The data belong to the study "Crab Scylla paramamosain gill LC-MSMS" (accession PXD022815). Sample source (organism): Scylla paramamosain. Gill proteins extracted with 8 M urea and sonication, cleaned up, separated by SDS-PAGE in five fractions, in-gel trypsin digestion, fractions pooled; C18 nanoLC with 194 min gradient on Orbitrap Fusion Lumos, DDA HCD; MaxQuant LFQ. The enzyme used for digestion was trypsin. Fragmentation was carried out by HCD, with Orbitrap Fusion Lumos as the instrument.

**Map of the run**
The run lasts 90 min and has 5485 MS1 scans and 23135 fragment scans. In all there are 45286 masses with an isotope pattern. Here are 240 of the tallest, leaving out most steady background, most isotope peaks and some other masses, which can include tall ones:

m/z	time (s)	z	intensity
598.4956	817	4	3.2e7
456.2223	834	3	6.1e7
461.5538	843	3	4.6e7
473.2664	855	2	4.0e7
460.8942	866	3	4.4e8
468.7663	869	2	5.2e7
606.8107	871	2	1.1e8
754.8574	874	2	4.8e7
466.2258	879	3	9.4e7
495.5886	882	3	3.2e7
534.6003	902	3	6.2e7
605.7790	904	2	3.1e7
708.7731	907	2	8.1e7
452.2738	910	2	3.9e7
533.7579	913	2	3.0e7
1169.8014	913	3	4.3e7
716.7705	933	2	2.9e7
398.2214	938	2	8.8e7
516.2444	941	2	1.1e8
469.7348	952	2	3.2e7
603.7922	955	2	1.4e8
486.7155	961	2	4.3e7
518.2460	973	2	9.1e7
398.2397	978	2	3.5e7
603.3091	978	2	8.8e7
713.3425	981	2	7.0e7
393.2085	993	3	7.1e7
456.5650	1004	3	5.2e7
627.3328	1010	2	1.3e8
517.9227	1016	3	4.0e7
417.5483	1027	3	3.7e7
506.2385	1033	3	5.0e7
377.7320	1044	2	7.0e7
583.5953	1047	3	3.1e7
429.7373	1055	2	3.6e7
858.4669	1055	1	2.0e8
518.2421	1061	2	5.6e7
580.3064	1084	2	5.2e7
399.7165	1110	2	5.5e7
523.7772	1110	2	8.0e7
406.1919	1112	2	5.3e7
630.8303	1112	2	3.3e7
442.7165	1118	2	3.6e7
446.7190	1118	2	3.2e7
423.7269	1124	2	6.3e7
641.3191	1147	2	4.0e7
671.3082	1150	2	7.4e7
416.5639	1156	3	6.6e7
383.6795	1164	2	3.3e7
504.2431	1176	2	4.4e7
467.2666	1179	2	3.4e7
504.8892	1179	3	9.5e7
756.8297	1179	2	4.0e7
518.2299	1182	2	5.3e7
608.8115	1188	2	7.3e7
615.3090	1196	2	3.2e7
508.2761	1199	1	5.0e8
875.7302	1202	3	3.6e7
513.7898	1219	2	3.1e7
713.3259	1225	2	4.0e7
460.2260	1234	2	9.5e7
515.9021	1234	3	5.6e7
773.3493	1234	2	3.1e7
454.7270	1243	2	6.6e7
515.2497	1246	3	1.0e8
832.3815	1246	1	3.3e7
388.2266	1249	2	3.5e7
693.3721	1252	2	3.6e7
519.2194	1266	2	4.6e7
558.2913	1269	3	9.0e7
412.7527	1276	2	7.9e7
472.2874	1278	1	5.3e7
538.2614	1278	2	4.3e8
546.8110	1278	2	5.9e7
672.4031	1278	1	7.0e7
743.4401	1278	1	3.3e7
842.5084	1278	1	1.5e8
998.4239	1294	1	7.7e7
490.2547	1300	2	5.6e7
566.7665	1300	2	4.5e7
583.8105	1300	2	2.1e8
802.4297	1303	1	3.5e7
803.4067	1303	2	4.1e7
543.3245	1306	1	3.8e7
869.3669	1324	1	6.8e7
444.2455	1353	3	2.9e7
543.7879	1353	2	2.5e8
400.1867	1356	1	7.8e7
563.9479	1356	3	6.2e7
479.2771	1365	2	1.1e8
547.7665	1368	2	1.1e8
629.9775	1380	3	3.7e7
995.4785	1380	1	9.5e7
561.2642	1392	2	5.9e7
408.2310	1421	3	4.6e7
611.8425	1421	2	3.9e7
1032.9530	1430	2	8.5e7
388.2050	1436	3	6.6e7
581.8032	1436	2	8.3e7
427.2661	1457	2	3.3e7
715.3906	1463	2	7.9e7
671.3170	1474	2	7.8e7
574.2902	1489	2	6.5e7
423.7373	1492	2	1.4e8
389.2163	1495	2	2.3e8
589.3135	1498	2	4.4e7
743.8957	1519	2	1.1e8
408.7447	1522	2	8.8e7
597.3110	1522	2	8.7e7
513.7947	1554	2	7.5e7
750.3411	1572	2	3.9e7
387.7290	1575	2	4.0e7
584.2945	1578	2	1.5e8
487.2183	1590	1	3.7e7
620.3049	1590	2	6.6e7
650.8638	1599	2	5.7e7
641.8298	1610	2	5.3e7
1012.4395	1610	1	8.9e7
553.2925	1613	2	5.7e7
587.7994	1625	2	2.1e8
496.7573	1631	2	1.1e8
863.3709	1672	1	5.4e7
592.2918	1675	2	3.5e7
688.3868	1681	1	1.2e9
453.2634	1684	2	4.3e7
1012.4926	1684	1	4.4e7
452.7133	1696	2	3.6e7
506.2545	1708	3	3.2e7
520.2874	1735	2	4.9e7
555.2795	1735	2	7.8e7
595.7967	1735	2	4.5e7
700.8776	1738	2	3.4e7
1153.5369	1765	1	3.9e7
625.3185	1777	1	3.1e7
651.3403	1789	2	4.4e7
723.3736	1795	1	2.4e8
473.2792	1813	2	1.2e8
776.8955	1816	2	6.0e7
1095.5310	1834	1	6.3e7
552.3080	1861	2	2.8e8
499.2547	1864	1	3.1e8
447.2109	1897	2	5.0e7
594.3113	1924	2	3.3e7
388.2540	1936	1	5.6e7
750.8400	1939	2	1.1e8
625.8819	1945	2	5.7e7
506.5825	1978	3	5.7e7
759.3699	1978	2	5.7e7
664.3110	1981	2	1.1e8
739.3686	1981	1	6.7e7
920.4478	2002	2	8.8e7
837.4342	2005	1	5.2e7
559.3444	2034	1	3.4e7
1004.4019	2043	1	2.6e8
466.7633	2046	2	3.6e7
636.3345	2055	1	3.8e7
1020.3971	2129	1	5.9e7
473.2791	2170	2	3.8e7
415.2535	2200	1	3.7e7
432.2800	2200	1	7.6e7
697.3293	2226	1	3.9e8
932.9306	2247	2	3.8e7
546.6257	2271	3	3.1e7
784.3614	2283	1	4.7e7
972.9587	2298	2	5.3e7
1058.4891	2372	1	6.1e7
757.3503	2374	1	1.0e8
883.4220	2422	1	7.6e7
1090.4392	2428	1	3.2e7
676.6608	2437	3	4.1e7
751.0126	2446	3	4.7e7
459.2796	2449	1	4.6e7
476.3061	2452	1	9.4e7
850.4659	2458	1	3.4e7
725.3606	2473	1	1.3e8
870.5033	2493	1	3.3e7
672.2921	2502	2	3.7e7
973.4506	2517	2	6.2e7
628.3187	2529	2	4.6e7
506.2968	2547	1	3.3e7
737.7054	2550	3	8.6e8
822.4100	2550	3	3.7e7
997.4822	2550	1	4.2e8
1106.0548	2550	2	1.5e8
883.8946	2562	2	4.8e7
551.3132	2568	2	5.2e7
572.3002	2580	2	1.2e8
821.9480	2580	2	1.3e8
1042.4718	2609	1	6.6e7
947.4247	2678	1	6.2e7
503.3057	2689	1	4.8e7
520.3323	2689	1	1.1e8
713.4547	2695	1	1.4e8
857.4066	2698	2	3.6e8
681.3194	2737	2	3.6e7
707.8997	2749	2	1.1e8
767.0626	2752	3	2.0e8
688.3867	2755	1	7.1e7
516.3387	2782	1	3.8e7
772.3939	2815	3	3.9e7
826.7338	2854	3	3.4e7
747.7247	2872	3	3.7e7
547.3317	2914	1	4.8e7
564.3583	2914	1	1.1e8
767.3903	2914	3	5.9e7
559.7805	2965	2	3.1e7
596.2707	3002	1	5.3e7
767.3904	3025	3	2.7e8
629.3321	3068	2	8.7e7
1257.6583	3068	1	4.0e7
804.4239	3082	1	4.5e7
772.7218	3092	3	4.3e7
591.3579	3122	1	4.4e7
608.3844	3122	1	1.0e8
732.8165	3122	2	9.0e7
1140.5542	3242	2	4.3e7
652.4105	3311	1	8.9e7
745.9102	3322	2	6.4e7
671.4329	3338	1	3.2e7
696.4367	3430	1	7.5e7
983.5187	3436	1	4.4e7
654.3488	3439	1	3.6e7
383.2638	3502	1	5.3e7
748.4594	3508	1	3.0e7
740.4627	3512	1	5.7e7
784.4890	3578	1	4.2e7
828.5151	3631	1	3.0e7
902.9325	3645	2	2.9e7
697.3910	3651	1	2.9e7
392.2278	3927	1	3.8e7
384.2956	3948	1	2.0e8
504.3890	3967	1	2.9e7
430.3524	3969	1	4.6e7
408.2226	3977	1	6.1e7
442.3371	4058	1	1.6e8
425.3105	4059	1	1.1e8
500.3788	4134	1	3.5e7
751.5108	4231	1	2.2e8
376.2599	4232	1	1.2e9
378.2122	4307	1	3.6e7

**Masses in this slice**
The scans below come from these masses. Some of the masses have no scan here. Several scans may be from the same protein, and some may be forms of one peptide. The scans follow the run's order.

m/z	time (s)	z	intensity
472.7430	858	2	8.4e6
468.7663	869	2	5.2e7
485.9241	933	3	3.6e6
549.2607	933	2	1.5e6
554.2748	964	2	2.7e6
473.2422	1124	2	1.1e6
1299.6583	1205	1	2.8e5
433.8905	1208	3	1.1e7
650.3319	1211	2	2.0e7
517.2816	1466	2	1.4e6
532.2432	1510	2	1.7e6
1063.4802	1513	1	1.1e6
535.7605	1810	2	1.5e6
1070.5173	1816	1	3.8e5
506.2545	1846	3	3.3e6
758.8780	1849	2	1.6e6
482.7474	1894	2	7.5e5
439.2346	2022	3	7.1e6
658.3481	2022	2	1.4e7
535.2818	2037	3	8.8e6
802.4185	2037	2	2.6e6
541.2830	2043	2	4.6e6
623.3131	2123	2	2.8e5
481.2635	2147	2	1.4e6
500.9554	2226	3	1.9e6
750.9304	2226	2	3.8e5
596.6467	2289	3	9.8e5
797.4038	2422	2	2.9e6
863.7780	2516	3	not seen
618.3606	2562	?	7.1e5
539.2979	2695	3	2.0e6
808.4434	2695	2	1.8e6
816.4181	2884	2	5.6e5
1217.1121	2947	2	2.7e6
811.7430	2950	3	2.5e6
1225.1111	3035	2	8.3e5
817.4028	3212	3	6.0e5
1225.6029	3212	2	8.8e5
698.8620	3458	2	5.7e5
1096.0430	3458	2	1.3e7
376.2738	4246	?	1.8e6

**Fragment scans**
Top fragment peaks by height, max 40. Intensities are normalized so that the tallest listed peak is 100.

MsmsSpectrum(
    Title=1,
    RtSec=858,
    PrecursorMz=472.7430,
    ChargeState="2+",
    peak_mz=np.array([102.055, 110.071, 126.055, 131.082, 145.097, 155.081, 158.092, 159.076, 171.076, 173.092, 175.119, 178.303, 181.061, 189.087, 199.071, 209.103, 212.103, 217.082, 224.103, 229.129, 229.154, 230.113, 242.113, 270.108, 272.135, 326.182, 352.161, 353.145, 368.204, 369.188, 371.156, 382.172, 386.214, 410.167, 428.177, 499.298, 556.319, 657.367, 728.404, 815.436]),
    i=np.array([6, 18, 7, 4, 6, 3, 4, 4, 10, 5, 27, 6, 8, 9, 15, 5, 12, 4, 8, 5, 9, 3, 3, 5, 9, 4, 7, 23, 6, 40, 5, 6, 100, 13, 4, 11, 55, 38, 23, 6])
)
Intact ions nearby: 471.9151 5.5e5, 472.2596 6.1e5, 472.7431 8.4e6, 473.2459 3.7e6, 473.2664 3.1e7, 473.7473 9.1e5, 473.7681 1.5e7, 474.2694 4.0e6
Plausible peptides:
1) ESATGIPNR	high, 99%
Fragment annotation:
y3 386.214
y5 556.319
y3-NH3 369.188
y6 657.367
y1 175.119
y7 728.404
b2-H2O 199.071
internal PN 212.103
y4 499.298
y2-NH3 272.135
a2 189.087
y8 815.436
y3-H2O 368.204
a1 102.055
internal AT-CO 145.097
b3-H2O 270.108
b4-H2O 371.156
internal AT 173.092
b2 217.082
internal SA 159.076
y1-NH3 158.092
b5-H2O 428.177
internal SA-CO 131.082
internal AT-H2O 155.081
internal ATG 230.113

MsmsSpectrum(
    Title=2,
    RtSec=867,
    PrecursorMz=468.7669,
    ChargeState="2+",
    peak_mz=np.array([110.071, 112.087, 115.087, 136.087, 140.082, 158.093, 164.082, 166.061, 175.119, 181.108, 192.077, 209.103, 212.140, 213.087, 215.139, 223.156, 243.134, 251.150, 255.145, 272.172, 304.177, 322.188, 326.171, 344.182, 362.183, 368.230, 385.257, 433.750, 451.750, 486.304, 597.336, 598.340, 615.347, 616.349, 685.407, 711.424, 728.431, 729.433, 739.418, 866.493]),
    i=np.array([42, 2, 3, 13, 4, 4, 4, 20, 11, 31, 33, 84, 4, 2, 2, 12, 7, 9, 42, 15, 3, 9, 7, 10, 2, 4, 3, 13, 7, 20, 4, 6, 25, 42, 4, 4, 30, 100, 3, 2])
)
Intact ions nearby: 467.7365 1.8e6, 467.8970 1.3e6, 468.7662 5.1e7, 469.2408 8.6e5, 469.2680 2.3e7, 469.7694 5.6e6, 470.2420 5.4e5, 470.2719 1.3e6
Plausible peptides:
1) AHLETLPR	high, 99%
Fragment annotation:
b2 209.103
y2-NH3 255.145
immonium H 110.071
a2 181.108
y6 728.431
y5 615.347
y4 486.304
y2 272.172
internal HL-CO 223.156
y1 175.119
internal LET 344.182
internal HL 251.150
b3 322.188
internal LET-H2O 326.171
internal LE 243.134
y5-H2O 597.336
y3-NH3 368.230
y1-NH3 158.093
y3 385.257
b3-H2O 304.177
internal TL 215.139
immonium R-NH3 112.087

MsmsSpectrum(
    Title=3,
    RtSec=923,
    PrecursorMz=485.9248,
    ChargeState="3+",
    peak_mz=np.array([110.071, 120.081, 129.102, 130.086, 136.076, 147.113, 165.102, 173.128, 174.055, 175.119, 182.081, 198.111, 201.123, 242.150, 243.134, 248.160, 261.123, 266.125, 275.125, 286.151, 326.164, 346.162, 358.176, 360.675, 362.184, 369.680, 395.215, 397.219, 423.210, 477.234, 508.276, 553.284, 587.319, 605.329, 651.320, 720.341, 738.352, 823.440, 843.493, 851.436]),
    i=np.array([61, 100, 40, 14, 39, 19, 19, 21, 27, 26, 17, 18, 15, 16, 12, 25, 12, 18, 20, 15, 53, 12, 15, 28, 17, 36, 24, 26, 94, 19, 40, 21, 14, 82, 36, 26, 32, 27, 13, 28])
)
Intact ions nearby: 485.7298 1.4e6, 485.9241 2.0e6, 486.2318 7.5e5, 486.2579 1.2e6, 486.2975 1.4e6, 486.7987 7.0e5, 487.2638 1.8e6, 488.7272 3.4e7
Plausible peptides:
1) REHIDSLPPYTK	high, 99%
Fragment annotation:
b3 423.210
y5 605.329
immonium H 110.071
b5²⁺ 326.164
y1-H2O 129.102
y4 508.276
immonium Y 136.076
b5 651.320
b6²⁺ 369.680
b6 738.352
b6-H2O²⁺ 360.675
b7 851.436
a7 823.440
b6-H2O 720.341
y2 248.160
a3 395.215
internal SL-CO 173.128
y1 147.113
internal SL 201.123
b2 286.151
internal PPY 358.176
y1-NH3 130.086
y5-H2O 587.319
internal PY 261.123

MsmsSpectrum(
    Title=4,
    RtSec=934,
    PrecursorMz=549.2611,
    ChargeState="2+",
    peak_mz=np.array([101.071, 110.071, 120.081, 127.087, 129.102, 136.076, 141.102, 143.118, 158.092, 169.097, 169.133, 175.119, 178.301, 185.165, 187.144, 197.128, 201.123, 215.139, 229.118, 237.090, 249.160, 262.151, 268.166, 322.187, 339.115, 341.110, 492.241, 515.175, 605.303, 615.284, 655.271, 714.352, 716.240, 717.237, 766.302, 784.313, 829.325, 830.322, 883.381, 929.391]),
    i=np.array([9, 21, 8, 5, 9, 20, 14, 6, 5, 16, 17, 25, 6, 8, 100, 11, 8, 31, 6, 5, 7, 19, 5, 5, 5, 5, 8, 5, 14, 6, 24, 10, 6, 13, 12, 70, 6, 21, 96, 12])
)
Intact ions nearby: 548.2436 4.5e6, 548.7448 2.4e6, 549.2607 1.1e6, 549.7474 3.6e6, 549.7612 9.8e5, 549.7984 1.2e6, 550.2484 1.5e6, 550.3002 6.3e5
Plausible peptides:
1) TLVEM(diox)TESR	fairly high, 90%
Fragment annotation:
a2 187.144
y7 883.381
y6 784.313
b2 215.139
y1 175.119
y5 655.271
y2 262.151
y6-H2O 766.302
b2-H2O 197.128
y4 492.241
internal VE-CO 201.123
internal VE 229.118
y1-NH3 158.092

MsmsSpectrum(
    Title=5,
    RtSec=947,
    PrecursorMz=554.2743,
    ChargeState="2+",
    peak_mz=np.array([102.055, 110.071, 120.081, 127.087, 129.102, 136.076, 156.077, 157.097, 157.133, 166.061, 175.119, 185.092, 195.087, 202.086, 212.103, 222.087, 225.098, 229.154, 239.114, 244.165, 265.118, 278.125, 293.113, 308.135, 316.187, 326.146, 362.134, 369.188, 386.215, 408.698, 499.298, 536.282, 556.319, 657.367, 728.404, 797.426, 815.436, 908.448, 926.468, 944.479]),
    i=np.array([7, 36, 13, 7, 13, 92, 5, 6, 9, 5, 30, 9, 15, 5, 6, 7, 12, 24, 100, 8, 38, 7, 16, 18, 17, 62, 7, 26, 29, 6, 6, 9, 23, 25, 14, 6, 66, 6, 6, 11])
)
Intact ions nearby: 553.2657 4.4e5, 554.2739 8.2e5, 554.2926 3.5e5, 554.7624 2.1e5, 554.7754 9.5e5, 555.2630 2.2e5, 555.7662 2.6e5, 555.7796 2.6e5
Against scan 1, the neutral mass is about 163.06 Da heavier. The peaks in common include scan 1's y1, y3, y4, y5, y6, y7 and y8.
Plausible peptides:
1) YESATGIPNR	high, 99%
Fragment annotation:
immonium Y 136.076
y8 815.436
a2 265.118
y1 175.119
y3 386.215
y3-NH3 369.188
y6 657.367
y5 556.319
b2 293.113
y7 728.404
y9 944.479
b3-H2O 362.134
immonium E 102.055
internal PN 212.103
y4 499.298
y8-H2O 797.426
y9-H2O 926.468

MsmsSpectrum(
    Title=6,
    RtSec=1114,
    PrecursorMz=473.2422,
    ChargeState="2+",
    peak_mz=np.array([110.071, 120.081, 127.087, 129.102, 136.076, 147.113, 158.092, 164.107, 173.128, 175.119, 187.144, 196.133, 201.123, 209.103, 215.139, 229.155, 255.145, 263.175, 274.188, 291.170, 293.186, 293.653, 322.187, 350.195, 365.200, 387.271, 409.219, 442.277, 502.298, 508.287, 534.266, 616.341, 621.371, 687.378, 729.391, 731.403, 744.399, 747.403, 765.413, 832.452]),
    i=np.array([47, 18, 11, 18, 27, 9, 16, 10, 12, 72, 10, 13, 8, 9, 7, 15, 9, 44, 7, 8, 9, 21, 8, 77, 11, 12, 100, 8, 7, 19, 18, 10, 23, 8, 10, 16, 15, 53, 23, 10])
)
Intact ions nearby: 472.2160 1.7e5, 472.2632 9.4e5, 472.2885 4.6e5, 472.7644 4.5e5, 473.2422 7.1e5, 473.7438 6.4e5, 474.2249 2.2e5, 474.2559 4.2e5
Plausible peptides:
1) NSGANDIVR	high, 99%
Fragment annotation:
y1 175.119
y1-NH3 158.092
y7 744.399
y3 387.271
y5 616.341
y6 687.378
y4 502.298
y2 274.188

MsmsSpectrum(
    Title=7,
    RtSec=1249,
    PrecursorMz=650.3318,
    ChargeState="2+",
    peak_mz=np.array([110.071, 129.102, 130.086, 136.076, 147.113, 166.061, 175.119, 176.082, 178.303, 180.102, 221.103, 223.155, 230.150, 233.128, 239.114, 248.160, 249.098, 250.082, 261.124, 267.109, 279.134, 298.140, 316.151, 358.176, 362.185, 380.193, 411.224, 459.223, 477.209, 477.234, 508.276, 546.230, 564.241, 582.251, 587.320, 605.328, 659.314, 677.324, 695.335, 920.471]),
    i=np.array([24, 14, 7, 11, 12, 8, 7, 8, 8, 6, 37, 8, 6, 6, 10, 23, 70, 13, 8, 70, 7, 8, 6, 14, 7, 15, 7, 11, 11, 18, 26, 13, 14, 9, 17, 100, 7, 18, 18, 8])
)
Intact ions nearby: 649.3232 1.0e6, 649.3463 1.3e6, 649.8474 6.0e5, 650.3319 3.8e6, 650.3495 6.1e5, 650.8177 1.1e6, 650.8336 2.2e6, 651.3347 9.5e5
Compared with scan 3, the neutral mass is about 156.10 Da lighter. Recurring here: scan 3's y1, y2, y4 and y5. Shifted by that mass: scan 3's b3 to 267.109 (b2 here), b6 to 582.251 (b5 here), b7 to 695.335 (b6 here).
Plausible peptides:
1) EHIDSLPPYTK	high, 99%
Fragment annotation:
y5 605.328
b2-H2O 249.098
b2 267.109
y4 508.276
immonium H 110.071
y2 248.160
b6 695.335
b6-H2O 677.324
y5-H2O 587.320
b3 380.193
y1-H2O 129.102
b5-H2O 564.241
internal PPY 358.176
y1 147.113
b4-H2O 477.209
immonium Y 136.076
internal PPYT 459.223
a2 239.114
b5 582.251
internal IDS-H2O 298.140
y8 920.471
internal PY 261.124
y3 411.224
y1-NH3 130.086
b3-H2O 362.185
internal PY-CO 233.128
y2-H2O 230.150
internal IDS 316.151

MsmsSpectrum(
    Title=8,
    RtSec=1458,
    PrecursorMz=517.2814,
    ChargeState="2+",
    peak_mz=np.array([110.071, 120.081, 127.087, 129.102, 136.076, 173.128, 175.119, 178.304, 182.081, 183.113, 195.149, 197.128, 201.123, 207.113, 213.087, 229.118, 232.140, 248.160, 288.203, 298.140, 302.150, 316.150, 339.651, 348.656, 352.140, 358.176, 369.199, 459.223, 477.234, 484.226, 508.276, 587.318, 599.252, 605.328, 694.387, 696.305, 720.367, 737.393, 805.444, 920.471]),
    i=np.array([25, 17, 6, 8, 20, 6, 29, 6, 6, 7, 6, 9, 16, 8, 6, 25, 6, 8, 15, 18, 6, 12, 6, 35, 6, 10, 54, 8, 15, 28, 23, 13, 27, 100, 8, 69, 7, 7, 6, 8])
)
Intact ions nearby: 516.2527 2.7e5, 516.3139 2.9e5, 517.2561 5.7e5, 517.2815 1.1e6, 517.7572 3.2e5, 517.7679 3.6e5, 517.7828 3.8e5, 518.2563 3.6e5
Relative to scan 7, the neutral mass is about 266.10 Da lighter. Recurring here: scan 7's y2, y4, y5 and y8. Shifted by that mass: scan 7's b5 to 316.150 (b3 here).
Plausible peptides:
1) IDSLPPYTK	high, 99%
Fragment annotation:
y5 605.328
b2 229.118
y4 508.276
immonium Y 136.076
b3-H2O 298.140
a2 201.123
y5-H2O 587.318
b3 316.150
internal PPY 358.176
internal PPYT 459.223
y1-H2O 129.102
y8 920.471
y2 248.160
y7 805.444

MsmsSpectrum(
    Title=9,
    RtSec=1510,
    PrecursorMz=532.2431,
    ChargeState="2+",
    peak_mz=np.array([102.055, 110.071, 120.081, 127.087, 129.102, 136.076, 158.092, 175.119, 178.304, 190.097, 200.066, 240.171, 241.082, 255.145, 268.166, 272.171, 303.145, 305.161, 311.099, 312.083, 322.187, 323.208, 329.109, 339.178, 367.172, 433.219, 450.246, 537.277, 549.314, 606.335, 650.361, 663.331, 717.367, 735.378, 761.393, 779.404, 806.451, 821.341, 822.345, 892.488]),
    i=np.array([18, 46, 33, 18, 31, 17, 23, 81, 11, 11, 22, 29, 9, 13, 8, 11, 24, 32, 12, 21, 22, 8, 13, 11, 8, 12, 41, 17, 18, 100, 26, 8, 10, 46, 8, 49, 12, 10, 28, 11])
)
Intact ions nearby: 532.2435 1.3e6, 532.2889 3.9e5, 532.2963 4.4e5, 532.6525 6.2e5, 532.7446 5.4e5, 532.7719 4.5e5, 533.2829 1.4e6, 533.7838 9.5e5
Plausible peptides:
1) (fo)-GNEEGVQFR	fairly high, 90%
Fragment annotation:
y5 606.335
y1 175.119
y6 735.378
y3 450.246
immonium F 120.081
y2-NH3 305.161
y1-NH3 158.092
y2 322.187
b2 200.066
b3-NH3 312.083
y4 549.314
immonium E 102.055
b3 329.109
y3-NH3 433.219
b3-H2O 311.099
y6-H2O 717.367

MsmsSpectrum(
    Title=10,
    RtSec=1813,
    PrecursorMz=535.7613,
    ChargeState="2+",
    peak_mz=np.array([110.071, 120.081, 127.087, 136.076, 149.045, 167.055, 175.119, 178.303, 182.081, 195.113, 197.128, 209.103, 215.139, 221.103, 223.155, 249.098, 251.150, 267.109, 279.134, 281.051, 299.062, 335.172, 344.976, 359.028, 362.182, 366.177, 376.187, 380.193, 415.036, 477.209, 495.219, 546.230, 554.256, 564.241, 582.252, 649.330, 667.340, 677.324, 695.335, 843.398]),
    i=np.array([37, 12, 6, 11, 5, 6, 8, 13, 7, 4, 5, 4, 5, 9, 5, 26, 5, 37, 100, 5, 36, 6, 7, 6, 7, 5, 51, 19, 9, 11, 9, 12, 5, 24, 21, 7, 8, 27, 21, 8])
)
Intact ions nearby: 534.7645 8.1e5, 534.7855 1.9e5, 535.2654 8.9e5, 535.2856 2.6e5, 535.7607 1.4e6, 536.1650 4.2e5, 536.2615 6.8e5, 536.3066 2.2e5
Against scan 7, this peptide measures about 229.14 Da lighter. The peaks in common include scan 7's b2, b3, b5 and b6. Shifted by that mass: scan 7's y3 to 182.081 (y1 here), y4 to 279.134 (y2 here), y5 to 376.187 (y3 here).
Plausible peptides:
1) EHIDSLPPY	high, 99%
Fragment annotation:
y2 279.134
y3 376.187
b2 267.109
immonium H 110.071
b6-H2O 677.324
b2-H2O 249.098
b5-H2O 564.241
b5 582.252
b6 695.335
b3 380.193
b4-H2O 477.209
immonium Y 136.076
b4 495.219
a6 667.340
b3-H2O 362.182
y1 182.081
internal HI 251.150
internal HID 366.177
a5 554.256
internal HI-CO 223.155
internal PP 195.113

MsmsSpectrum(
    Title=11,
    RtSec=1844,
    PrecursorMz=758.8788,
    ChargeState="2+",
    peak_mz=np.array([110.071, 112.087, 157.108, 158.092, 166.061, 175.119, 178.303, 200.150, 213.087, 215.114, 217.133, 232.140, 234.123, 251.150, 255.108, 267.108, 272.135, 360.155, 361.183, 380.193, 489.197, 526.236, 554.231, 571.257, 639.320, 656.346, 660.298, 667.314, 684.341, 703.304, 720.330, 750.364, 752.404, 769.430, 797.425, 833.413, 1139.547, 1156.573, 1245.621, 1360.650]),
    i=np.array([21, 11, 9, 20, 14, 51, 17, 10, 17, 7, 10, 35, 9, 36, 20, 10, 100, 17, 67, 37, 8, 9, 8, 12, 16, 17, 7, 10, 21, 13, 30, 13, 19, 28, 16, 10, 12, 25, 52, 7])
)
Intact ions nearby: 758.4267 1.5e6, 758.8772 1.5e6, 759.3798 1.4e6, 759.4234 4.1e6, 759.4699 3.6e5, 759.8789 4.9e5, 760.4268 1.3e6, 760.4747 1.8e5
Plausible peptides:
1) RDGNGAIIPFDEGR	high, 99%
Fragment annotation:
b2 272.135
y3 361.183
y12 1245.621
y1 175.119
y2 232.140
y6 720.330
a8 769.430
b11 1156.573
b7 684.341
y1-NH3 158.092
b2-NH3 255.108
internal PFD 360.155
a7 656.346
b8 797.425
y6-NH3 703.304
p-NH3²⁺ 750.364
b6 571.257
b11-NH3 1139.547
immonium R-NH3 112.087
y7 833.413
b7-NH3 667.314
y1-H2O 157.108
b6-NH3 554.231
internal PFDE 489.197
y13 1360.650
y2-NH3 215.114

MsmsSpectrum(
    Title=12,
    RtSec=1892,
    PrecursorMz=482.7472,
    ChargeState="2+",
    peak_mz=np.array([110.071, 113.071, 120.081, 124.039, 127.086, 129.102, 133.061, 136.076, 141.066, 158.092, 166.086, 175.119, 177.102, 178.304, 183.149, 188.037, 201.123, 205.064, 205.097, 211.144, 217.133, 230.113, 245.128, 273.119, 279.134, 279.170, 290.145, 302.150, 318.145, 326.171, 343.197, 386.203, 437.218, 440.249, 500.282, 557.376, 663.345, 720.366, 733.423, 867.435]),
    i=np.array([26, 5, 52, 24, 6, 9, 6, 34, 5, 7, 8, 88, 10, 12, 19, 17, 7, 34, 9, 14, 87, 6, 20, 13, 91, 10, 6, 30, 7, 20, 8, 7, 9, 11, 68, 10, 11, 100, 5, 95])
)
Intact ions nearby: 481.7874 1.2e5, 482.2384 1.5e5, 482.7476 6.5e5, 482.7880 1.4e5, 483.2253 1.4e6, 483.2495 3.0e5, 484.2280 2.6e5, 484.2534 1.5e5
Plausible peptides:
1) PFGYPLDR	high, 99%
Fragment annotation:
y6 720.366
y7 867.435
y1 175.119
a2 217.133
y4 500.282
immonium F 120.081
immonium Y 136.076
b3 302.150
b2 245.128
internal PLD 326.171
internal PL-CO 183.149
internal PL 211.144
y2-NH3 273.119
y5 663.345
internal FG-CO 177.102
internal FG 205.097
y3-NH3 386.203
y1-NH3 158.092
internal GYP 318.145
y2 290.145

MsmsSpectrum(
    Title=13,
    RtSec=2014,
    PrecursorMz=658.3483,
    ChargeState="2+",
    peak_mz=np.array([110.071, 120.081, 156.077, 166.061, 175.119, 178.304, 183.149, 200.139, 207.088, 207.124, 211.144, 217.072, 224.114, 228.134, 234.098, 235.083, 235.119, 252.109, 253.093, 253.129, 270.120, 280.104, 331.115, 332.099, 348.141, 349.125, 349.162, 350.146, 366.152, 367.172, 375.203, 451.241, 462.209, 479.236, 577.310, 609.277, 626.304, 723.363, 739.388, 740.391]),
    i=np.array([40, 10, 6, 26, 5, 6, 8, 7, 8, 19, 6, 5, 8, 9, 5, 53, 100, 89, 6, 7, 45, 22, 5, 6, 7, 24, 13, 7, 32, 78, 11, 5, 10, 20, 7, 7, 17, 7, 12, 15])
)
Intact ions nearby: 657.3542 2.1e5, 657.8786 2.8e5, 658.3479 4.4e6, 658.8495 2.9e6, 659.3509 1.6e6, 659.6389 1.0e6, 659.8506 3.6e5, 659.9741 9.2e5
Plausible peptides:
1) NHNIFIPIPHN	high, 99%
Fragment annotation:
internal PH 235.119
b2 252.109
y3 367.172
b2-NH3 235.083
y2 270.120
immonium H 110.071
b3 366.152
b3-NH3 349.125
b4 479.236
internal PH-CO 207.124
b5 626.304
y3-H2O 349.162
b6 739.388
internal NIF 375.203
b4-NH3 462.209
immonium F 120.081
internal NI 228.134
a2 224.114
internal IP-CO 183.149
internal NI-CO 200.139
b5-NH3 609.277
b3-H2O 348.141
y5 577.310
y3-NH3 350.146
y2-NH3 253.093
internal IP 211.144
a4 451.241
b2-H2O 234.098

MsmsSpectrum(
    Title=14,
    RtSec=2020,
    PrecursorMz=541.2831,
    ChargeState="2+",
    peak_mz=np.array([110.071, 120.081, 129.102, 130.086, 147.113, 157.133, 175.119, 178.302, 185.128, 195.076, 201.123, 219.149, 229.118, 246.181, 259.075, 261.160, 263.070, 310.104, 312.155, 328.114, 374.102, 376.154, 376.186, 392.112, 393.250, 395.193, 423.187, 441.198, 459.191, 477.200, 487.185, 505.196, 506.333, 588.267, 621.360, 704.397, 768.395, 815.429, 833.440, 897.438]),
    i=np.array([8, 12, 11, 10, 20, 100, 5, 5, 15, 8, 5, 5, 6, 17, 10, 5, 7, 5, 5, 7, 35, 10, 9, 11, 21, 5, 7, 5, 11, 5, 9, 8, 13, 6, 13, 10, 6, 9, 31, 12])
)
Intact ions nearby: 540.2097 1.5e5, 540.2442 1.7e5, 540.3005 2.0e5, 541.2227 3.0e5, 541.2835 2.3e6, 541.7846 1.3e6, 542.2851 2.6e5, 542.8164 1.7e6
Plausible peptides:
1) AIEM(ox)DLFVK	high, 99%
Fragment annotation:
a2 157.133
internal EM(ox)D-H2O 374.102
y7-CH4SO 833.440
y3 393.250
y1 147.113
y2 246.181
b2 185.128
y4 506.333
y5 621.360
y7 897.438
immonium F 120.081
internal EM(ox)D 392.112
y1-H2O 129.102
internal M(ox)DL 376.154
y1-NH3 130.086
y6-CH4SO 704.397
y6-NH3²⁺ 376.186
internal IEM(ox)D 505.196
internal M(ox)D 263.070
y6 768.395
internal DL 229.118
internal LF 261.160
internal DL-CO 201.123

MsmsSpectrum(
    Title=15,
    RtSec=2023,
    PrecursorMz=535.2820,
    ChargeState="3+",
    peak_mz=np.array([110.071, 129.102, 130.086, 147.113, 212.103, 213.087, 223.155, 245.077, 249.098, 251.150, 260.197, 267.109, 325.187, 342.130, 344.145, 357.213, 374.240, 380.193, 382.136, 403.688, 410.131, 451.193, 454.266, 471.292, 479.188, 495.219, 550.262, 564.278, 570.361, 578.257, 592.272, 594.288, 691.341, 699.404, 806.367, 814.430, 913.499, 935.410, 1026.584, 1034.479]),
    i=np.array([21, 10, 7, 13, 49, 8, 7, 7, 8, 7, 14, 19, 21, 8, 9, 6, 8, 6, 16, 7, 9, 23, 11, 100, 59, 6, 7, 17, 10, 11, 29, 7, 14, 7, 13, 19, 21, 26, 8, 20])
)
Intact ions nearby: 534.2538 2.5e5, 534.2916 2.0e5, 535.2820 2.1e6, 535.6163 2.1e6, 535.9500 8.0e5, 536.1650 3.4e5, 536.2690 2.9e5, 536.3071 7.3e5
Plausible peptides:
1) VPDEHIVDEVPNIK	high, 99%
Fragment annotation:
y4 471.292
internal PDEH 479.188
internal PN 212.103
internal PDEHI 592.272
internal PNI 325.187
y8 913.499
immonium H 110.071
b9 1034.479
y7 814.430
internal EH 267.109
internal DEH 382.136
y2 260.197
b6 691.341
y1 147.113
b5 578.257
y4-NH3 454.266
y1-H2O 129.102
y5 570.361
internal VDE 344.145
y3 374.240
internal PDE 342.130
internal PD 213.087
y9 1026.584
internal EH-H2O 249.098
internal HI 251.150
y6 699.404
y1-NH3 130.086
a5 550.262
internal DE 245.077
internal HI-CO 223.155
internal DEHI 495.219
internal EHI 380.193
y3-NH3 357.213

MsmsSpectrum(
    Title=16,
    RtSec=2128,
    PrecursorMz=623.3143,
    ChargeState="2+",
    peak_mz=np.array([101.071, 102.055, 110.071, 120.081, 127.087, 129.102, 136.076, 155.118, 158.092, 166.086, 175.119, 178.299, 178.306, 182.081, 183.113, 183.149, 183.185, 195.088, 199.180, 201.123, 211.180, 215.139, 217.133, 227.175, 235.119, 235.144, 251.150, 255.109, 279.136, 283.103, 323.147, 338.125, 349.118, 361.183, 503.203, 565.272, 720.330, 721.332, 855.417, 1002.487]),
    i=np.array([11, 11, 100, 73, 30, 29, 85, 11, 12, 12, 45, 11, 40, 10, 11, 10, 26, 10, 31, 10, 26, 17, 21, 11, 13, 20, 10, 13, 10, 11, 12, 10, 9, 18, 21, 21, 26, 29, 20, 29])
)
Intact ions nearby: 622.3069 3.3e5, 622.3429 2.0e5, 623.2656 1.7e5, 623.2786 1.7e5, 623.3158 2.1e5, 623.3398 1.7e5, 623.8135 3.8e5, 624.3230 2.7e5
Plausible peptides: unidentified

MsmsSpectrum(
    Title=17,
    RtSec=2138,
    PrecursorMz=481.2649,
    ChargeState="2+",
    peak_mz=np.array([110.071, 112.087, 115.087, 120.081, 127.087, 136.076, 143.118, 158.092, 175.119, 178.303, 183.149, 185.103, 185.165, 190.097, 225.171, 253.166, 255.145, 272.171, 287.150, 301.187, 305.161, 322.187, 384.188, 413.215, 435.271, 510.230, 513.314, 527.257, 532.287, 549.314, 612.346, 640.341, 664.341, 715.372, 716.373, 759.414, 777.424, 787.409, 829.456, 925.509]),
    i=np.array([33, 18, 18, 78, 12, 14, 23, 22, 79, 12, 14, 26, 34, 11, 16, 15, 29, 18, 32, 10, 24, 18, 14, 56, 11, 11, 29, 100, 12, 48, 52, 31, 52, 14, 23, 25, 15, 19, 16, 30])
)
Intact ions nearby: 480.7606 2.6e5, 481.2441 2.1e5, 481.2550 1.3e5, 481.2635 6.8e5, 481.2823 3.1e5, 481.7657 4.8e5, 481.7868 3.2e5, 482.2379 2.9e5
Plausible peptides:
1) (fo)-RIDNIFR	fairly high, 90%
Fragment annotation:
b4 527.257
y1 175.119
immonium F 120.081
b3 413.215
a5 612.346
y5 664.341
y4 549.314
b5 640.341
b1 185.103
y6-H2O 759.414
y2-NH3 305.161
y1-NH3 158.092
b6 787.409
immonium R-NH3 112.087
y2 322.187
y6 777.424
y4-NH3 532.287
y3 435.271
b4-NH3 510.230

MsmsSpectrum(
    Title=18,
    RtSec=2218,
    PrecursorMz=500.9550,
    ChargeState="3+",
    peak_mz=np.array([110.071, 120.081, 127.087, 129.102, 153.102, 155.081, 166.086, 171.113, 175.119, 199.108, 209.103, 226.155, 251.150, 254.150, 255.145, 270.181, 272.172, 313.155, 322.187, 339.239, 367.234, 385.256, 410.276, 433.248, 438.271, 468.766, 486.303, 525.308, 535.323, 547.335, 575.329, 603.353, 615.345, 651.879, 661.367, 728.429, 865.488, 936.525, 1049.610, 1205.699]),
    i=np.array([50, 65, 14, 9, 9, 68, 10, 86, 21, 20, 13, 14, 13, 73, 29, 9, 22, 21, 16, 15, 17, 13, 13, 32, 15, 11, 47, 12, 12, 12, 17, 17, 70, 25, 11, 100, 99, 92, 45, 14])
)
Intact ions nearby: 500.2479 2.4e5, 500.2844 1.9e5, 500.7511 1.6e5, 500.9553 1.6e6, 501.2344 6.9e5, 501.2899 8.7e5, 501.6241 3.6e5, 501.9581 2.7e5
Against scan 2, the neutral mass is about 564.32 Da heavier. Recurring here: scan 2's y1, y2, y3, y4, y5 and y6.
Plausible peptides:
1) TPPGVLAHLETLPR	high, 99%
Fragment annotation:
y6 728.429
y7 865.488
y8 936.525
a2 171.113
internal PGV 254.150
y5 615.345
internal PG 155.081
immonium H 110.071
y4 486.303
y9 1049.610
y7²⁺ 433.248
y2-NH3 255.145
y12²⁺ 651.879
y2 272.172
y1 175.119
b2 199.108
internal PGVL 367.234
y11²⁺ 603.353
internal PGVLAH 575.329
internal LAH 322.187
internal PGVLA 438.271
y11 1205.699
internal PG-CO 127.087
y3 385.256
internal AH 209.103
internal HL 251.150
y9²⁺ 525.308
internal PPGVLA 535.323
y8²⁺ 468.766
internal GVL 270.181

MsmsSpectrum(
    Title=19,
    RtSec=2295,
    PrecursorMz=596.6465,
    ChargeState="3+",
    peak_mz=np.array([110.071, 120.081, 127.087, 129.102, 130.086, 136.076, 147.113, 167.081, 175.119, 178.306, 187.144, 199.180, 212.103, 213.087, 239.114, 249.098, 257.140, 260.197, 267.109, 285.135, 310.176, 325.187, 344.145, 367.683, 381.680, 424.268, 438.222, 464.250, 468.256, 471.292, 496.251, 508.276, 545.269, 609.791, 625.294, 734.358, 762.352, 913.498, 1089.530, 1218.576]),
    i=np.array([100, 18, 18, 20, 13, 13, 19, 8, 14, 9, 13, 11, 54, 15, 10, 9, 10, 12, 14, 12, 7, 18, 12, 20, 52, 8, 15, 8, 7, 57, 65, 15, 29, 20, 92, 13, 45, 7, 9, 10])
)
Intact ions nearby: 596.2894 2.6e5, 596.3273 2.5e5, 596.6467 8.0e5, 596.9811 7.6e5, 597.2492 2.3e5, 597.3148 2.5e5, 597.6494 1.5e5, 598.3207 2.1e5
Against scan 15, this peptide measures about 184.09 Da heavier. Shared peaks include scan 15's y1, y2, y4 and y8. Moved by the same mass: scan 15's b5 to 762.352 (b6 here), b9 to 1218.576 (b10 here).
Plausible peptides:
1) (fo)-RVPDEHIVDEVPNIK	fairly high, 85%
Fragment annotation:
immonium H 110.071
b5 625.294
b4 496.251
y4 471.292
internal PN 212.103
b6²⁺ 381.680
b6 762.352
b9²⁺ 545.269
b10²⁺ 609.791
y1-H2O 129.102
y1 147.113
internal PNI 325.187
internal PD 213.087
b7²⁺ 438.222
internal EH 267.109
y1-NH3 130.086
a6 734.358
internal VDE 344.145
y2 260.197
internal EH-CO 239.114
b10 1218.576
internal EH-H2O 249.098
b9 1089.530
a4 468.256
y8 913.498

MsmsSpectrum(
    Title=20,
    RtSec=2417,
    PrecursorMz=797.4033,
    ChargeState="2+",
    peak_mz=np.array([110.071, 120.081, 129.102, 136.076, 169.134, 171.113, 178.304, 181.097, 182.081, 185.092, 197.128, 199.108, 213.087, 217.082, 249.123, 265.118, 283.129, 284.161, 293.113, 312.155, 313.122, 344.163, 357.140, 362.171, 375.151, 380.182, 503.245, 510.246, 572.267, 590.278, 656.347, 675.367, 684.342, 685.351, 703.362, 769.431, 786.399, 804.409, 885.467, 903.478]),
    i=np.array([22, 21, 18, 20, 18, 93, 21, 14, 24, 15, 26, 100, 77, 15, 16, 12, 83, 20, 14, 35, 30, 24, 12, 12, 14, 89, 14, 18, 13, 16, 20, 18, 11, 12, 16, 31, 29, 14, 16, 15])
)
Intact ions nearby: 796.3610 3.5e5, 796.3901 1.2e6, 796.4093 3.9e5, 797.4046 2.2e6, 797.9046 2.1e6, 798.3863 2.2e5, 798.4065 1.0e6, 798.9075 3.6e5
Plausible peptides:
1) KSSEASITVPDVPTY	high, 99%
Fragment annotation:
b2-NH3 199.108
y3 380.182
y2 283.129
internal PD 213.087
internal VPD 312.155
b8-H2O 786.399
internal VP 197.128
y1 182.081
immonium Y 136.076
b13²⁺ 656.347
internal VP-CO 169.134
a7 675.367
b6 590.278
b9-H2O 885.467
b7 703.362
b9 903.478
internal SE 217.082
internal PD-CO 185.092
internal SSEA 375.151
b5 503.245
b8 804.409
b6-H2O 572.267
y2-H2O 265.118
b7-H2O 685.351
y3-H2O 362.171

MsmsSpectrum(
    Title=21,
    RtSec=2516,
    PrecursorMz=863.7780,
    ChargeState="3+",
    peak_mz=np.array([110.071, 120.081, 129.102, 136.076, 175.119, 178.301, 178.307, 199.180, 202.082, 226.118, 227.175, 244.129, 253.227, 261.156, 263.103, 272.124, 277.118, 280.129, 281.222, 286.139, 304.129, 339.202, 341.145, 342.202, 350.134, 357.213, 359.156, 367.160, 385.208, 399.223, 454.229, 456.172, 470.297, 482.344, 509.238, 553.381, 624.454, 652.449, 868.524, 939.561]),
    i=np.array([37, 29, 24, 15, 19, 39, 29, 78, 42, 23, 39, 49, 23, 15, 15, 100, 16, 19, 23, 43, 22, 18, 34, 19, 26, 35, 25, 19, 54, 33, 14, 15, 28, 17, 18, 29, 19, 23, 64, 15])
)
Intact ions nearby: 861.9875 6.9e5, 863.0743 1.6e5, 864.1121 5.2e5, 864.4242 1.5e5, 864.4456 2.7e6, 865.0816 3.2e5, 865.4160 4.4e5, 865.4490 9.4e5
Plausible peptides:
1) RLLVAVTDAQQDVNDESIITM(ox)NK	fairly high, 90%
Fragment annotation:
b8 868.524
y2-NH3 244.129
b5 553.381
y1-H2O 129.102
b6 652.449
a6 624.454
y4 509.238
b4 482.344
y2 261.156
b9 939.561

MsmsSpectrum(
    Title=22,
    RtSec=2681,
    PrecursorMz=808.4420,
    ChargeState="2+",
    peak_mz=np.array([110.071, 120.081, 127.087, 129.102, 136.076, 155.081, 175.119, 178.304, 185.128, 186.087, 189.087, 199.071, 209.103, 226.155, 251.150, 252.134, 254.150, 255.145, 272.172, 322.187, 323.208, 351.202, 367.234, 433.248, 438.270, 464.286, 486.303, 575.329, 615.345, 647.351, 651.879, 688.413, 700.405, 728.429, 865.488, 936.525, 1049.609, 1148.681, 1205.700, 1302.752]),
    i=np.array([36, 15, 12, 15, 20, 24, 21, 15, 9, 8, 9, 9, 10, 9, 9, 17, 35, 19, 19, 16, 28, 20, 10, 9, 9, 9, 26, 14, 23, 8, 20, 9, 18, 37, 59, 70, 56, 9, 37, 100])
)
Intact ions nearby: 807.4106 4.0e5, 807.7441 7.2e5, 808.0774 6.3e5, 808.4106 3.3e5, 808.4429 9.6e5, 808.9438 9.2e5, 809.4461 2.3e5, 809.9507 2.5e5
Compared with scan 18, the neutral mass is about 115.03 Da heavier. The peaks in common include scan 18's y5, y6, y7, y7²⁺, y8, y9, y11 and y12²⁺.
Plausible peptides:
1) DTPPGVLAHLETLPR	high, 99%
Fragment annotation:
y12 1302.752
y8 936.525
y7 865.488
y9 1049.609
y6 728.429
y11 1205.700
immonium H 110.071
internal PGV 254.150
y4 486.303
internal PG 155.081
y5 615.345
y1 175.119
internal PPGV 351.202
y12²⁺ 651.879
y2 272.172
y2-NH3 255.145
y13²⁺ 700.405
internal PPG 252.134
internal LAH 322.187
internal PGVLAH 575.329
internal PG-CO 127.087
internal AH 209.103
internal PGVL 367.234
internal PGVLA 438.270
y7²⁺ 433.248
b2-H2O 199.071
internal PPGVL 464.286
a2 189.087
y10 1148.681
internal HL 251.150
internal LA 185.128

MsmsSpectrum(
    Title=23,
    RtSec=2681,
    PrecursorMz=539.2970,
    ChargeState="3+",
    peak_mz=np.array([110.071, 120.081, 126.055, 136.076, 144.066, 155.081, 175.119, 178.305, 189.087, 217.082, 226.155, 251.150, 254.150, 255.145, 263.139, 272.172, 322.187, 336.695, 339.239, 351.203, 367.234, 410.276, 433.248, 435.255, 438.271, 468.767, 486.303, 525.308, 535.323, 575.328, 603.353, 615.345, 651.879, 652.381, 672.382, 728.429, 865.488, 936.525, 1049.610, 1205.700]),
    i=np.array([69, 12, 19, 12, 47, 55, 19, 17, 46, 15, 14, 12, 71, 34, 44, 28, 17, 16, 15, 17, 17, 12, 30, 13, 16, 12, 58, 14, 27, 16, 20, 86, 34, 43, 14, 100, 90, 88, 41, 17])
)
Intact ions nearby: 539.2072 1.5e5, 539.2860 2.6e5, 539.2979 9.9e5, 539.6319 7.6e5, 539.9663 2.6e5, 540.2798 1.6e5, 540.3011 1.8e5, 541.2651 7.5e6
The same neutral mass as scan 22, at another charge and at about the same time. Recurring here: that scan's y5, y6, y7, y7²⁺, y8, y9, y11 and y12²⁺.
Plausible peptides:
1) DTPPGVLAHLETLPR	high, 99%
Fragment annotation:
y6 728.429
y7 865.488
y8 936.525
y5 615.345
internal PGV 254.150
immonium H 110.071
y4 486.303
internal PG 155.081
a2 189.087
y12²⁺ isotope 652.381
y9 1049.610
y12²⁺ 651.879
y2-NH3 255.145
y7²⁺ 433.248
y2 272.172
internal PPGVLA 535.323
y11²⁺ 603.353
y1 175.119
internal PGVL 367.234
y11 1205.700
internal PPGV 351.203
internal LAH 322.187
internal PGVLA 438.271
internal PGVLAH 575.328
b2 217.082
y9²⁺ 525.308
internal HL 251.150
y8²⁺ 468.767

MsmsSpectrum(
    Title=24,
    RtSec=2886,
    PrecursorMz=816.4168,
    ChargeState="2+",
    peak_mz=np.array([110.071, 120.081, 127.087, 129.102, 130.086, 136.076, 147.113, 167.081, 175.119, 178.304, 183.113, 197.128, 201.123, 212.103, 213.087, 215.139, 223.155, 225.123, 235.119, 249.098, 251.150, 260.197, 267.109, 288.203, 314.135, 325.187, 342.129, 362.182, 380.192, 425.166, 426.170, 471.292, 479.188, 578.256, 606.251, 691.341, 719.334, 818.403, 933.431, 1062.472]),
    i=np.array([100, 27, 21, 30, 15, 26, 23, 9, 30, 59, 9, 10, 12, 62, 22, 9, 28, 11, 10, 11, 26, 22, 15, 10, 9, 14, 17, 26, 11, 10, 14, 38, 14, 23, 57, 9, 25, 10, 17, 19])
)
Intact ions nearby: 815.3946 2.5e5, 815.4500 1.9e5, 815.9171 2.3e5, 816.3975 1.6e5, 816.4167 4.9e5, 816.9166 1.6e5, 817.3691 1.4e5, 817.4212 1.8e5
Compared with scan 15, this peptide measures about 27.99 Da heavier. Recurring here: scan 15's y1, y2 and y4. Shifted by that mass: that scan's b5 to 606.251, b6 to 719.334, b9 to 1062.472.
Plausible peptides:
1) (fo)-VPDEHIVDEVPNIK	medium, 80%
Fragment annotation:
immonium H 110.071
b5 606.251
y4 471.292
y1-H2O 129.102
internal EHI-H2O 362.182
b6 719.334
a5 578.256
y1 147.113
y2 260.197
b9 1062.472
b8 933.431
internal PDE 342.129
y1-NH3 130.086
internal PNI 325.187
internal PDEH 479.188
b2 225.123
internal EHI 380.192
b7 818.403
a2 197.128
a6 691.341

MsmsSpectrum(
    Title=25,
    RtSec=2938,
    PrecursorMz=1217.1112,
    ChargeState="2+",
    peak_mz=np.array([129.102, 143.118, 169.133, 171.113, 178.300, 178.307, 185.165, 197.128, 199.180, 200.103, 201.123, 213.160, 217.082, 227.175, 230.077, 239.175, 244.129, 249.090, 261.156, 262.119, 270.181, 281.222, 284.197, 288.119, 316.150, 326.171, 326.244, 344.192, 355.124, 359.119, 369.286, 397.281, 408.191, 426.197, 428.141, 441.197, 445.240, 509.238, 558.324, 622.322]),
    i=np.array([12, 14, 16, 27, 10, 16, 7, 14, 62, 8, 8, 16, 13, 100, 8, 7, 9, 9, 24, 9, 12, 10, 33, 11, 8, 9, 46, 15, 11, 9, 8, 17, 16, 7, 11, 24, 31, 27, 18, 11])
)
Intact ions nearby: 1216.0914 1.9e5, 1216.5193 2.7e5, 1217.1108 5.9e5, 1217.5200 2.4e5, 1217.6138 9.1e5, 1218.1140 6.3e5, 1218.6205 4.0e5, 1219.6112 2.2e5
Compared with scan 21, the neutral mass is about 156.10 Da lighter. Recurring here: scan 21's y2 and y4. Moved by the same mass: that scan's b4 to 326.244 (b3 here), b5 to 397.281 (b4 here).
Plausible peptides:
1) LLVAVTDAQQDVNDESIITM(ox)NK	fairly high, 90%
Fragment annotation:
b2 227.175
a2 199.180
b3 326.244
internal LVA 284.197
y4-CH4SO 445.240
y4 509.238
internal VA 171.113
y2 261.156
y5-CH4SO 558.324
b4 397.281
internal LV 213.160
y3 408.191
y3-CH4SO 344.192
internal VA-CO 143.118
internal TD 217.082
internal VAV 270.181
y1-H2O 129.102
internal TDA 288.119
y5 622.322
internal NDE 359.119
y2-NH3 244.129
internal TM(ox) 249.090
internal VT 201.123
a4 369.286
internal ND 230.077
internal VTD 316.150
internal AQ 200.103
internal LV-CO 185.165

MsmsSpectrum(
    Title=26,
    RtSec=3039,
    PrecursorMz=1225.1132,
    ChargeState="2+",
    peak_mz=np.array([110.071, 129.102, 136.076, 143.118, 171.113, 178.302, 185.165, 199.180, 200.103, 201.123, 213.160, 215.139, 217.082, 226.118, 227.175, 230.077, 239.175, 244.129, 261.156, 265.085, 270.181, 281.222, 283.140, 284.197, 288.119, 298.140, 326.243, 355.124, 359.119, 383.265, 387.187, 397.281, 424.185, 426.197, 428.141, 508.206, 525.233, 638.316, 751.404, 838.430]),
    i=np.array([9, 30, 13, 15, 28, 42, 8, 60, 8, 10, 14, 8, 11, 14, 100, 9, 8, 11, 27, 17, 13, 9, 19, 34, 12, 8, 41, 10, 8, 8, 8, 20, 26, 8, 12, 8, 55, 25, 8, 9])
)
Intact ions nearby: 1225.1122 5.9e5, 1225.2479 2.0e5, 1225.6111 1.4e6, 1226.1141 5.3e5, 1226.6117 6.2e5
Plausible peptides:
1) LLVAVTDAQQDVNDESIITM(diox)NK	low, 40%
Fragment annotation:
b2 227.175
a2 199.180
y4 525.233
b3 326.243
internal LVA 284.197
y1-H2O 129.102
internal VA 171.113
y2 261.156
y3 424.185
y5 638.316
b4 397.281
internal TM(diox) 265.085
internal VA-CO 143.118
internal LV 213.160
internal VAV 270.181
internal TDA 288.119
y2-NH3 244.129
internal TD 217.082
internal VT 201.123
y7 838.430
internal ND 230.077
internal LV-CO 185.165
internal IT 215.139
internal LVAV 383.265
y6 751.404
y4-NH3 508.206
internal NDE 359.119
internal AVTD 387.187
internal AQ 200.103

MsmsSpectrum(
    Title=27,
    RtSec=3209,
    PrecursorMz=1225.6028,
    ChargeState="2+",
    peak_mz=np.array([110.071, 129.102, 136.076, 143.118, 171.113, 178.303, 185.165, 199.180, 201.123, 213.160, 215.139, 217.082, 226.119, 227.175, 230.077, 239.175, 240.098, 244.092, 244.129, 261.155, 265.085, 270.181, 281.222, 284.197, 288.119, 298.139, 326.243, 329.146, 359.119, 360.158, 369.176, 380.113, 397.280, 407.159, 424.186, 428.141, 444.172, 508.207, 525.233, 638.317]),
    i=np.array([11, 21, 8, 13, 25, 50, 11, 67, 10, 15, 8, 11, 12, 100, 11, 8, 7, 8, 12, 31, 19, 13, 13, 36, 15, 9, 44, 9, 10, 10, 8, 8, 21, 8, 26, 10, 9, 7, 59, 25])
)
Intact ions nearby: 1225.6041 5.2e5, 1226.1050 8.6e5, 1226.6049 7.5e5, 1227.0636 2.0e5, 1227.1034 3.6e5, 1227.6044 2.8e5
Plausible peptides:
1) LLVAVTDAEQDVNDESIITM(diox)NK	low, 40%
Fragment annotation:
b2 227.175
a2 199.180
y4 525.233
b3 326.243
internal LVA 284.197
y2 261.155
y3 424.186
y5 638.317
internal VA 171.113
y1-H2O 129.102
b4 397.280
internal TM(diox) 265.085
internal LV 213.160
internal TDA 288.119
internal VAV 270.181
internal VA-CO 143.118
y2-NH3 244.129
internal TD 217.082
internal LV-CO 185.165
internal ND 230.077
internal VT 201.123
internal NDE 359.119
internal DAEQ 444.172
internal AEQ 329.146
y3-NH3 407.159
internal IT 215.139
internal QD 244.092
y4-NH3 508.207

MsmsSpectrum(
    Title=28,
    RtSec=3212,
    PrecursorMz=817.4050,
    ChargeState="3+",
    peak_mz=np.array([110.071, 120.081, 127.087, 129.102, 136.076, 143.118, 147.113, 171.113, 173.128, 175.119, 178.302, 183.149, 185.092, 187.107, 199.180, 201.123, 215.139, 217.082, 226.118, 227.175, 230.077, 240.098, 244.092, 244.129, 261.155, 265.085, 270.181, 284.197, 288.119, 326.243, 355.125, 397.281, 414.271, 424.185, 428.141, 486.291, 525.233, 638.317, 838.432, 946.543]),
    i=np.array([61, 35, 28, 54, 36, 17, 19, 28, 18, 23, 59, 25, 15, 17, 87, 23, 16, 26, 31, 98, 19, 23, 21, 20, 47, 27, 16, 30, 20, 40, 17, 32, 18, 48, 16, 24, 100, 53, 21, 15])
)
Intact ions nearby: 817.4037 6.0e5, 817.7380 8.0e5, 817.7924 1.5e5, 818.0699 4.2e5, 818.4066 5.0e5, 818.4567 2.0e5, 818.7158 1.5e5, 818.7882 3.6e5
Plausible peptides:
1) LLVAVTDAEQDVNDESIITM(diox)NK	low, 40%
Fragment annotation:
y4 525.233
b2 227.175
a2 199.180
y1-H2O 129.102
y5 638.317
y3 424.185
y2 261.155
b3 326.243
b4 397.281
internal LVA 284.197
internal VA 171.113
internal TM(diox) 265.085
internal TD 217.082
internal VT 201.123
y7 838.432
internal QD 244.092
y2-NH3 244.129
internal TDA 288.119
internal ND 230.077
y1 147.113
internal VT-CO 173.128
internal VA-CO 143.118
internal IT 215.139
internal VAV 270.181

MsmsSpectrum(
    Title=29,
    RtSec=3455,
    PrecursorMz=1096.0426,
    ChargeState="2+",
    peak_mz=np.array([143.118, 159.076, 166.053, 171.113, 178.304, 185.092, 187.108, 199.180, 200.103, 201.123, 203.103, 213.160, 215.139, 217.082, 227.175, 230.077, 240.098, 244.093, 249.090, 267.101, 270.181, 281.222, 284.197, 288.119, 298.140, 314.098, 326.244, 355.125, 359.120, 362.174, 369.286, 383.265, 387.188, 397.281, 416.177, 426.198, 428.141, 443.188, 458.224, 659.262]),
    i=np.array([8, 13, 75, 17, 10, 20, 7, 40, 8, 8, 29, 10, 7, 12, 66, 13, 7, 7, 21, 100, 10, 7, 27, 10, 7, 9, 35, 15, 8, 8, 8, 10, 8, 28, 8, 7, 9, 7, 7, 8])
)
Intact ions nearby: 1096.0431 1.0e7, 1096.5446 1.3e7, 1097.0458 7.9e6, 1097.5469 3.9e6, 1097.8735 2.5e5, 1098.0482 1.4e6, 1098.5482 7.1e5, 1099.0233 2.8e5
Compared with scan 25, this peptide measures about 242.14 Da lighter. The peaks in common include that scan's b2, b3 and b4. Shifted by that mass: scan 25's y3 to 166.053 (y1 here), y4 to 267.101 (y2 here).
Plausible peptides:
1) LLVAVTDAQQDVNDESIITM(ox)	medium, 80%
Fragment annotation:
y2 267.101
y1 166.053
b2 227.175
a2 199.180
b3 326.244
y2-CH4SO 203.103
b4 397.281
internal LVA 284.197
y2-H2O 249.090
internal VA 171.113
internal ND 230.077
internal TD 217.082
internal LVAV 383.265
internal VAV 270.181
internal TDA 288.119
internal LV 213.160
internal TDAQ 416.177
internal AQ 200.103
internal VT 201.123
y3-H2O 362.174
internal NDE 359.120
internal VA-CO 143.118
internal AVTD 387.188
a4 369.286
internal IT 215.139
internal QD 244.093
internal DAQQ 443.188

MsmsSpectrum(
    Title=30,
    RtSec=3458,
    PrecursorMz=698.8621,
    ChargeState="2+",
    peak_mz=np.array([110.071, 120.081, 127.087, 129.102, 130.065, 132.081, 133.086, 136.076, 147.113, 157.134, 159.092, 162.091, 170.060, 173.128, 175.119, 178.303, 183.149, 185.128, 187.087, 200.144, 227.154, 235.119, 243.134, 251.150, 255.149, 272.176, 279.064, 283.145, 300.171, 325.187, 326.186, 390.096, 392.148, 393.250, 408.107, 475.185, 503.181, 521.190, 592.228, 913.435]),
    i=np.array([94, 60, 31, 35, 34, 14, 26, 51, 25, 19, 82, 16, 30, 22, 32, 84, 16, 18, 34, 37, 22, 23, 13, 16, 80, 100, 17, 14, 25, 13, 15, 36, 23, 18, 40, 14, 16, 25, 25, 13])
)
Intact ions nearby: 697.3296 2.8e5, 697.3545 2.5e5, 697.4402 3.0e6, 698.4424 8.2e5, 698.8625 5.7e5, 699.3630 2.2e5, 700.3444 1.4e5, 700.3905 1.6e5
Plausible peptides:
1) WLAIEM(diox)DLFVK	low, 40%
Fragment annotation:
a2 272.176
immonium W 159.092
immonium F 120.081
internal EM(diox)D 408.107
internal EM(diox)D-H2O 390.096
y1-H2O 129.102
internal IEM(diox)D 521.190
y1 147.113
b2 300.171
internal M(diox)DL 392.148
y3 393.250
y7 913.435

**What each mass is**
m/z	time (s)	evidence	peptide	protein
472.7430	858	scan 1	ESATGIPNR	Cryptocyanin (A0AAW0UDB6)
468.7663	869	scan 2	AHLETLPR	Cryptocyanin (A0AAW0UDB6)
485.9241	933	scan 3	REHIDSLPPYTK	Cryptocyanin (A0AAW0UDB6)
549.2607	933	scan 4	TLVEM(diox)TESR	Cryptocyanin (A0AAW0UDB6)
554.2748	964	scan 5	YESATGIPNR	Cryptocyanin (A0AAW0UDB6)
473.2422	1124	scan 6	NSGANDIVR	Cryptocyanin (A0AAW0UFM7)
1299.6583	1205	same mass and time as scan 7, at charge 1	EHIDSLPPYTK	Cryptocyanin (A0AAW0UDB6)
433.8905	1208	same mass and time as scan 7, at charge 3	EHIDSLPPYTK	Cryptocyanin (A0AAW0UDB6)
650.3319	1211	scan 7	EHIDSLPPYTK	Cryptocyanin (A0AAW0UDB6)
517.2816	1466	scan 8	IDSLPPYTK	Cryptocyanin (A0AAW0UDB6)
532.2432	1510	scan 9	(fo)-GNEEGVQFR	Cryptocyanin (A0AAW0UDB6)
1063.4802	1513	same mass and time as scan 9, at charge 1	(fo)-GNEEGVQFR	Cryptocyanin (A0AAW0UDB6)
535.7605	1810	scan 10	EHIDSLPPY	Cryptocyanin (A0AAW0UDB6)
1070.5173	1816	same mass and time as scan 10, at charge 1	EHIDSLPPY	Cryptocyanin (A0AAW0UDB6)
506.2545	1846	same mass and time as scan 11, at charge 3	RDGNGAIIPFDEGR	Cryptocyanin (A0AAW0UDB6)
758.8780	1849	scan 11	RDGNGAIIPFDEGR	Cryptocyanin (A0AAW0UDB6)
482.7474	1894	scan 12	PFGYPLDR	Cryptocyanin (A0AAW0UDB6)
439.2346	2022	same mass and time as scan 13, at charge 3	NHNIFIPIPHN	Cryptocyanin (A0AAW0UDB6)
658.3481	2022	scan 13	NHNIFIPIPHN	Cryptocyanin (A0AAW0UDB6)
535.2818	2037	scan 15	VPDEHIVDEVPNIK	Cryptocyanin (A0AAW0UDB6)
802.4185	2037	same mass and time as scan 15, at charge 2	VPDEHIVDEVPNIK	Cryptocyanin (A0AAW0UDB6)
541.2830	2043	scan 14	AIEM(ox)DLFVK	Cryptocyanin (A0AAW0UDB6)
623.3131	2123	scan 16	not assigned	-
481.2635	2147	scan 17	(fo)-RIDNIFR	Cryptocyanin (A0AAW0UDB6)
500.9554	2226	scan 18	TPPGVLAHLETLPR	Cryptocyanin (A0AAW0UDB6)
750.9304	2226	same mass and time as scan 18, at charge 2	TPPGVLAHLETLPR	Cryptocyanin (A0AAW0UDB6)
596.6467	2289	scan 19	(fo)-RVPDEHIVDEVPNIK	Cryptocyanin (A0AAW0UDB6)
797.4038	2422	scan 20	KSSEASITVPDVPTY	Cryptocyanin (A0AAW0UDB6)
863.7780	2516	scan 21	RLLVAVTDAQQDVNDESIITM(ox)NK	Cryptocyanin (A0AAW0UDB6)
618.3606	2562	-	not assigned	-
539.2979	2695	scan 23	DTPPGVLAHLETLPR	Cryptocyanin (A0AAW0UDB6)
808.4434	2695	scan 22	DTPPGVLAHLETLPR	Cryptocyanin (A0AAW0UDB6)
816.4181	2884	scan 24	(fo)-VPDEHIVDEVPNIK (uncertain)	Cryptocyanin (A0AAW0UDB6), if the peptide is right
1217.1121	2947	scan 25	LLVAVTDAQQDVNDESIITM(ox)NK	Cryptocyanin (A0AAW0UDB6)
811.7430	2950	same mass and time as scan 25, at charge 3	LLVAVTDAQQDVNDESIITM(ox)NK	Cryptocyanin (A0AAW0UDB6)
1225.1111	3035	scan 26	LLVAVTDAQQDVNDESIITM(diox)NK (only a guess)	Cryptocyanin (A0AAW0UDB6), if the peptide is right
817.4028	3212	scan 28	LLVAVTDAEQDVNDESIITM(diox)NK (only a guess)	Cryptocyanin (A0AAW0UDB6) (or a close relative), if the peptide is right
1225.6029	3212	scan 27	LLVAVTDAEQDVNDESIITM(diox)NK (only a guess)	Cryptocyanin (A0AAW0UDB6) (or a close relative), if the peptide is right
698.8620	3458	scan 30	WLAIEM(diox)DLFVK (only a guess)	Cryptocyanin (A0AAW0UDB6), if the peptide is right
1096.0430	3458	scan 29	LLVAVTDAQQDVNDESIITM(ox) (uncertain)	Cryptocyanin (A0AAW0UDB6), if the peptide is right
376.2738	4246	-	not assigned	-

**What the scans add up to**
- Scans 1, 2, 3, 4, 5, 7, 8, 9, 10, 11, 12, 13, 14, 15, 17, 18, 19, 20, 21, 22, 23 and 25: 21 peptides of Cryptocyanin (O3P69_003805, A0AAW0UDB6). These scans cover residues 387-401, 411-428, 512-525, 528-536, 548-562, 564-572, 578-587, 593-623, 638-660 and 668-678 of its 678 residues. Scans 24, 26, 27, 28, 29 and 30 may belong here too.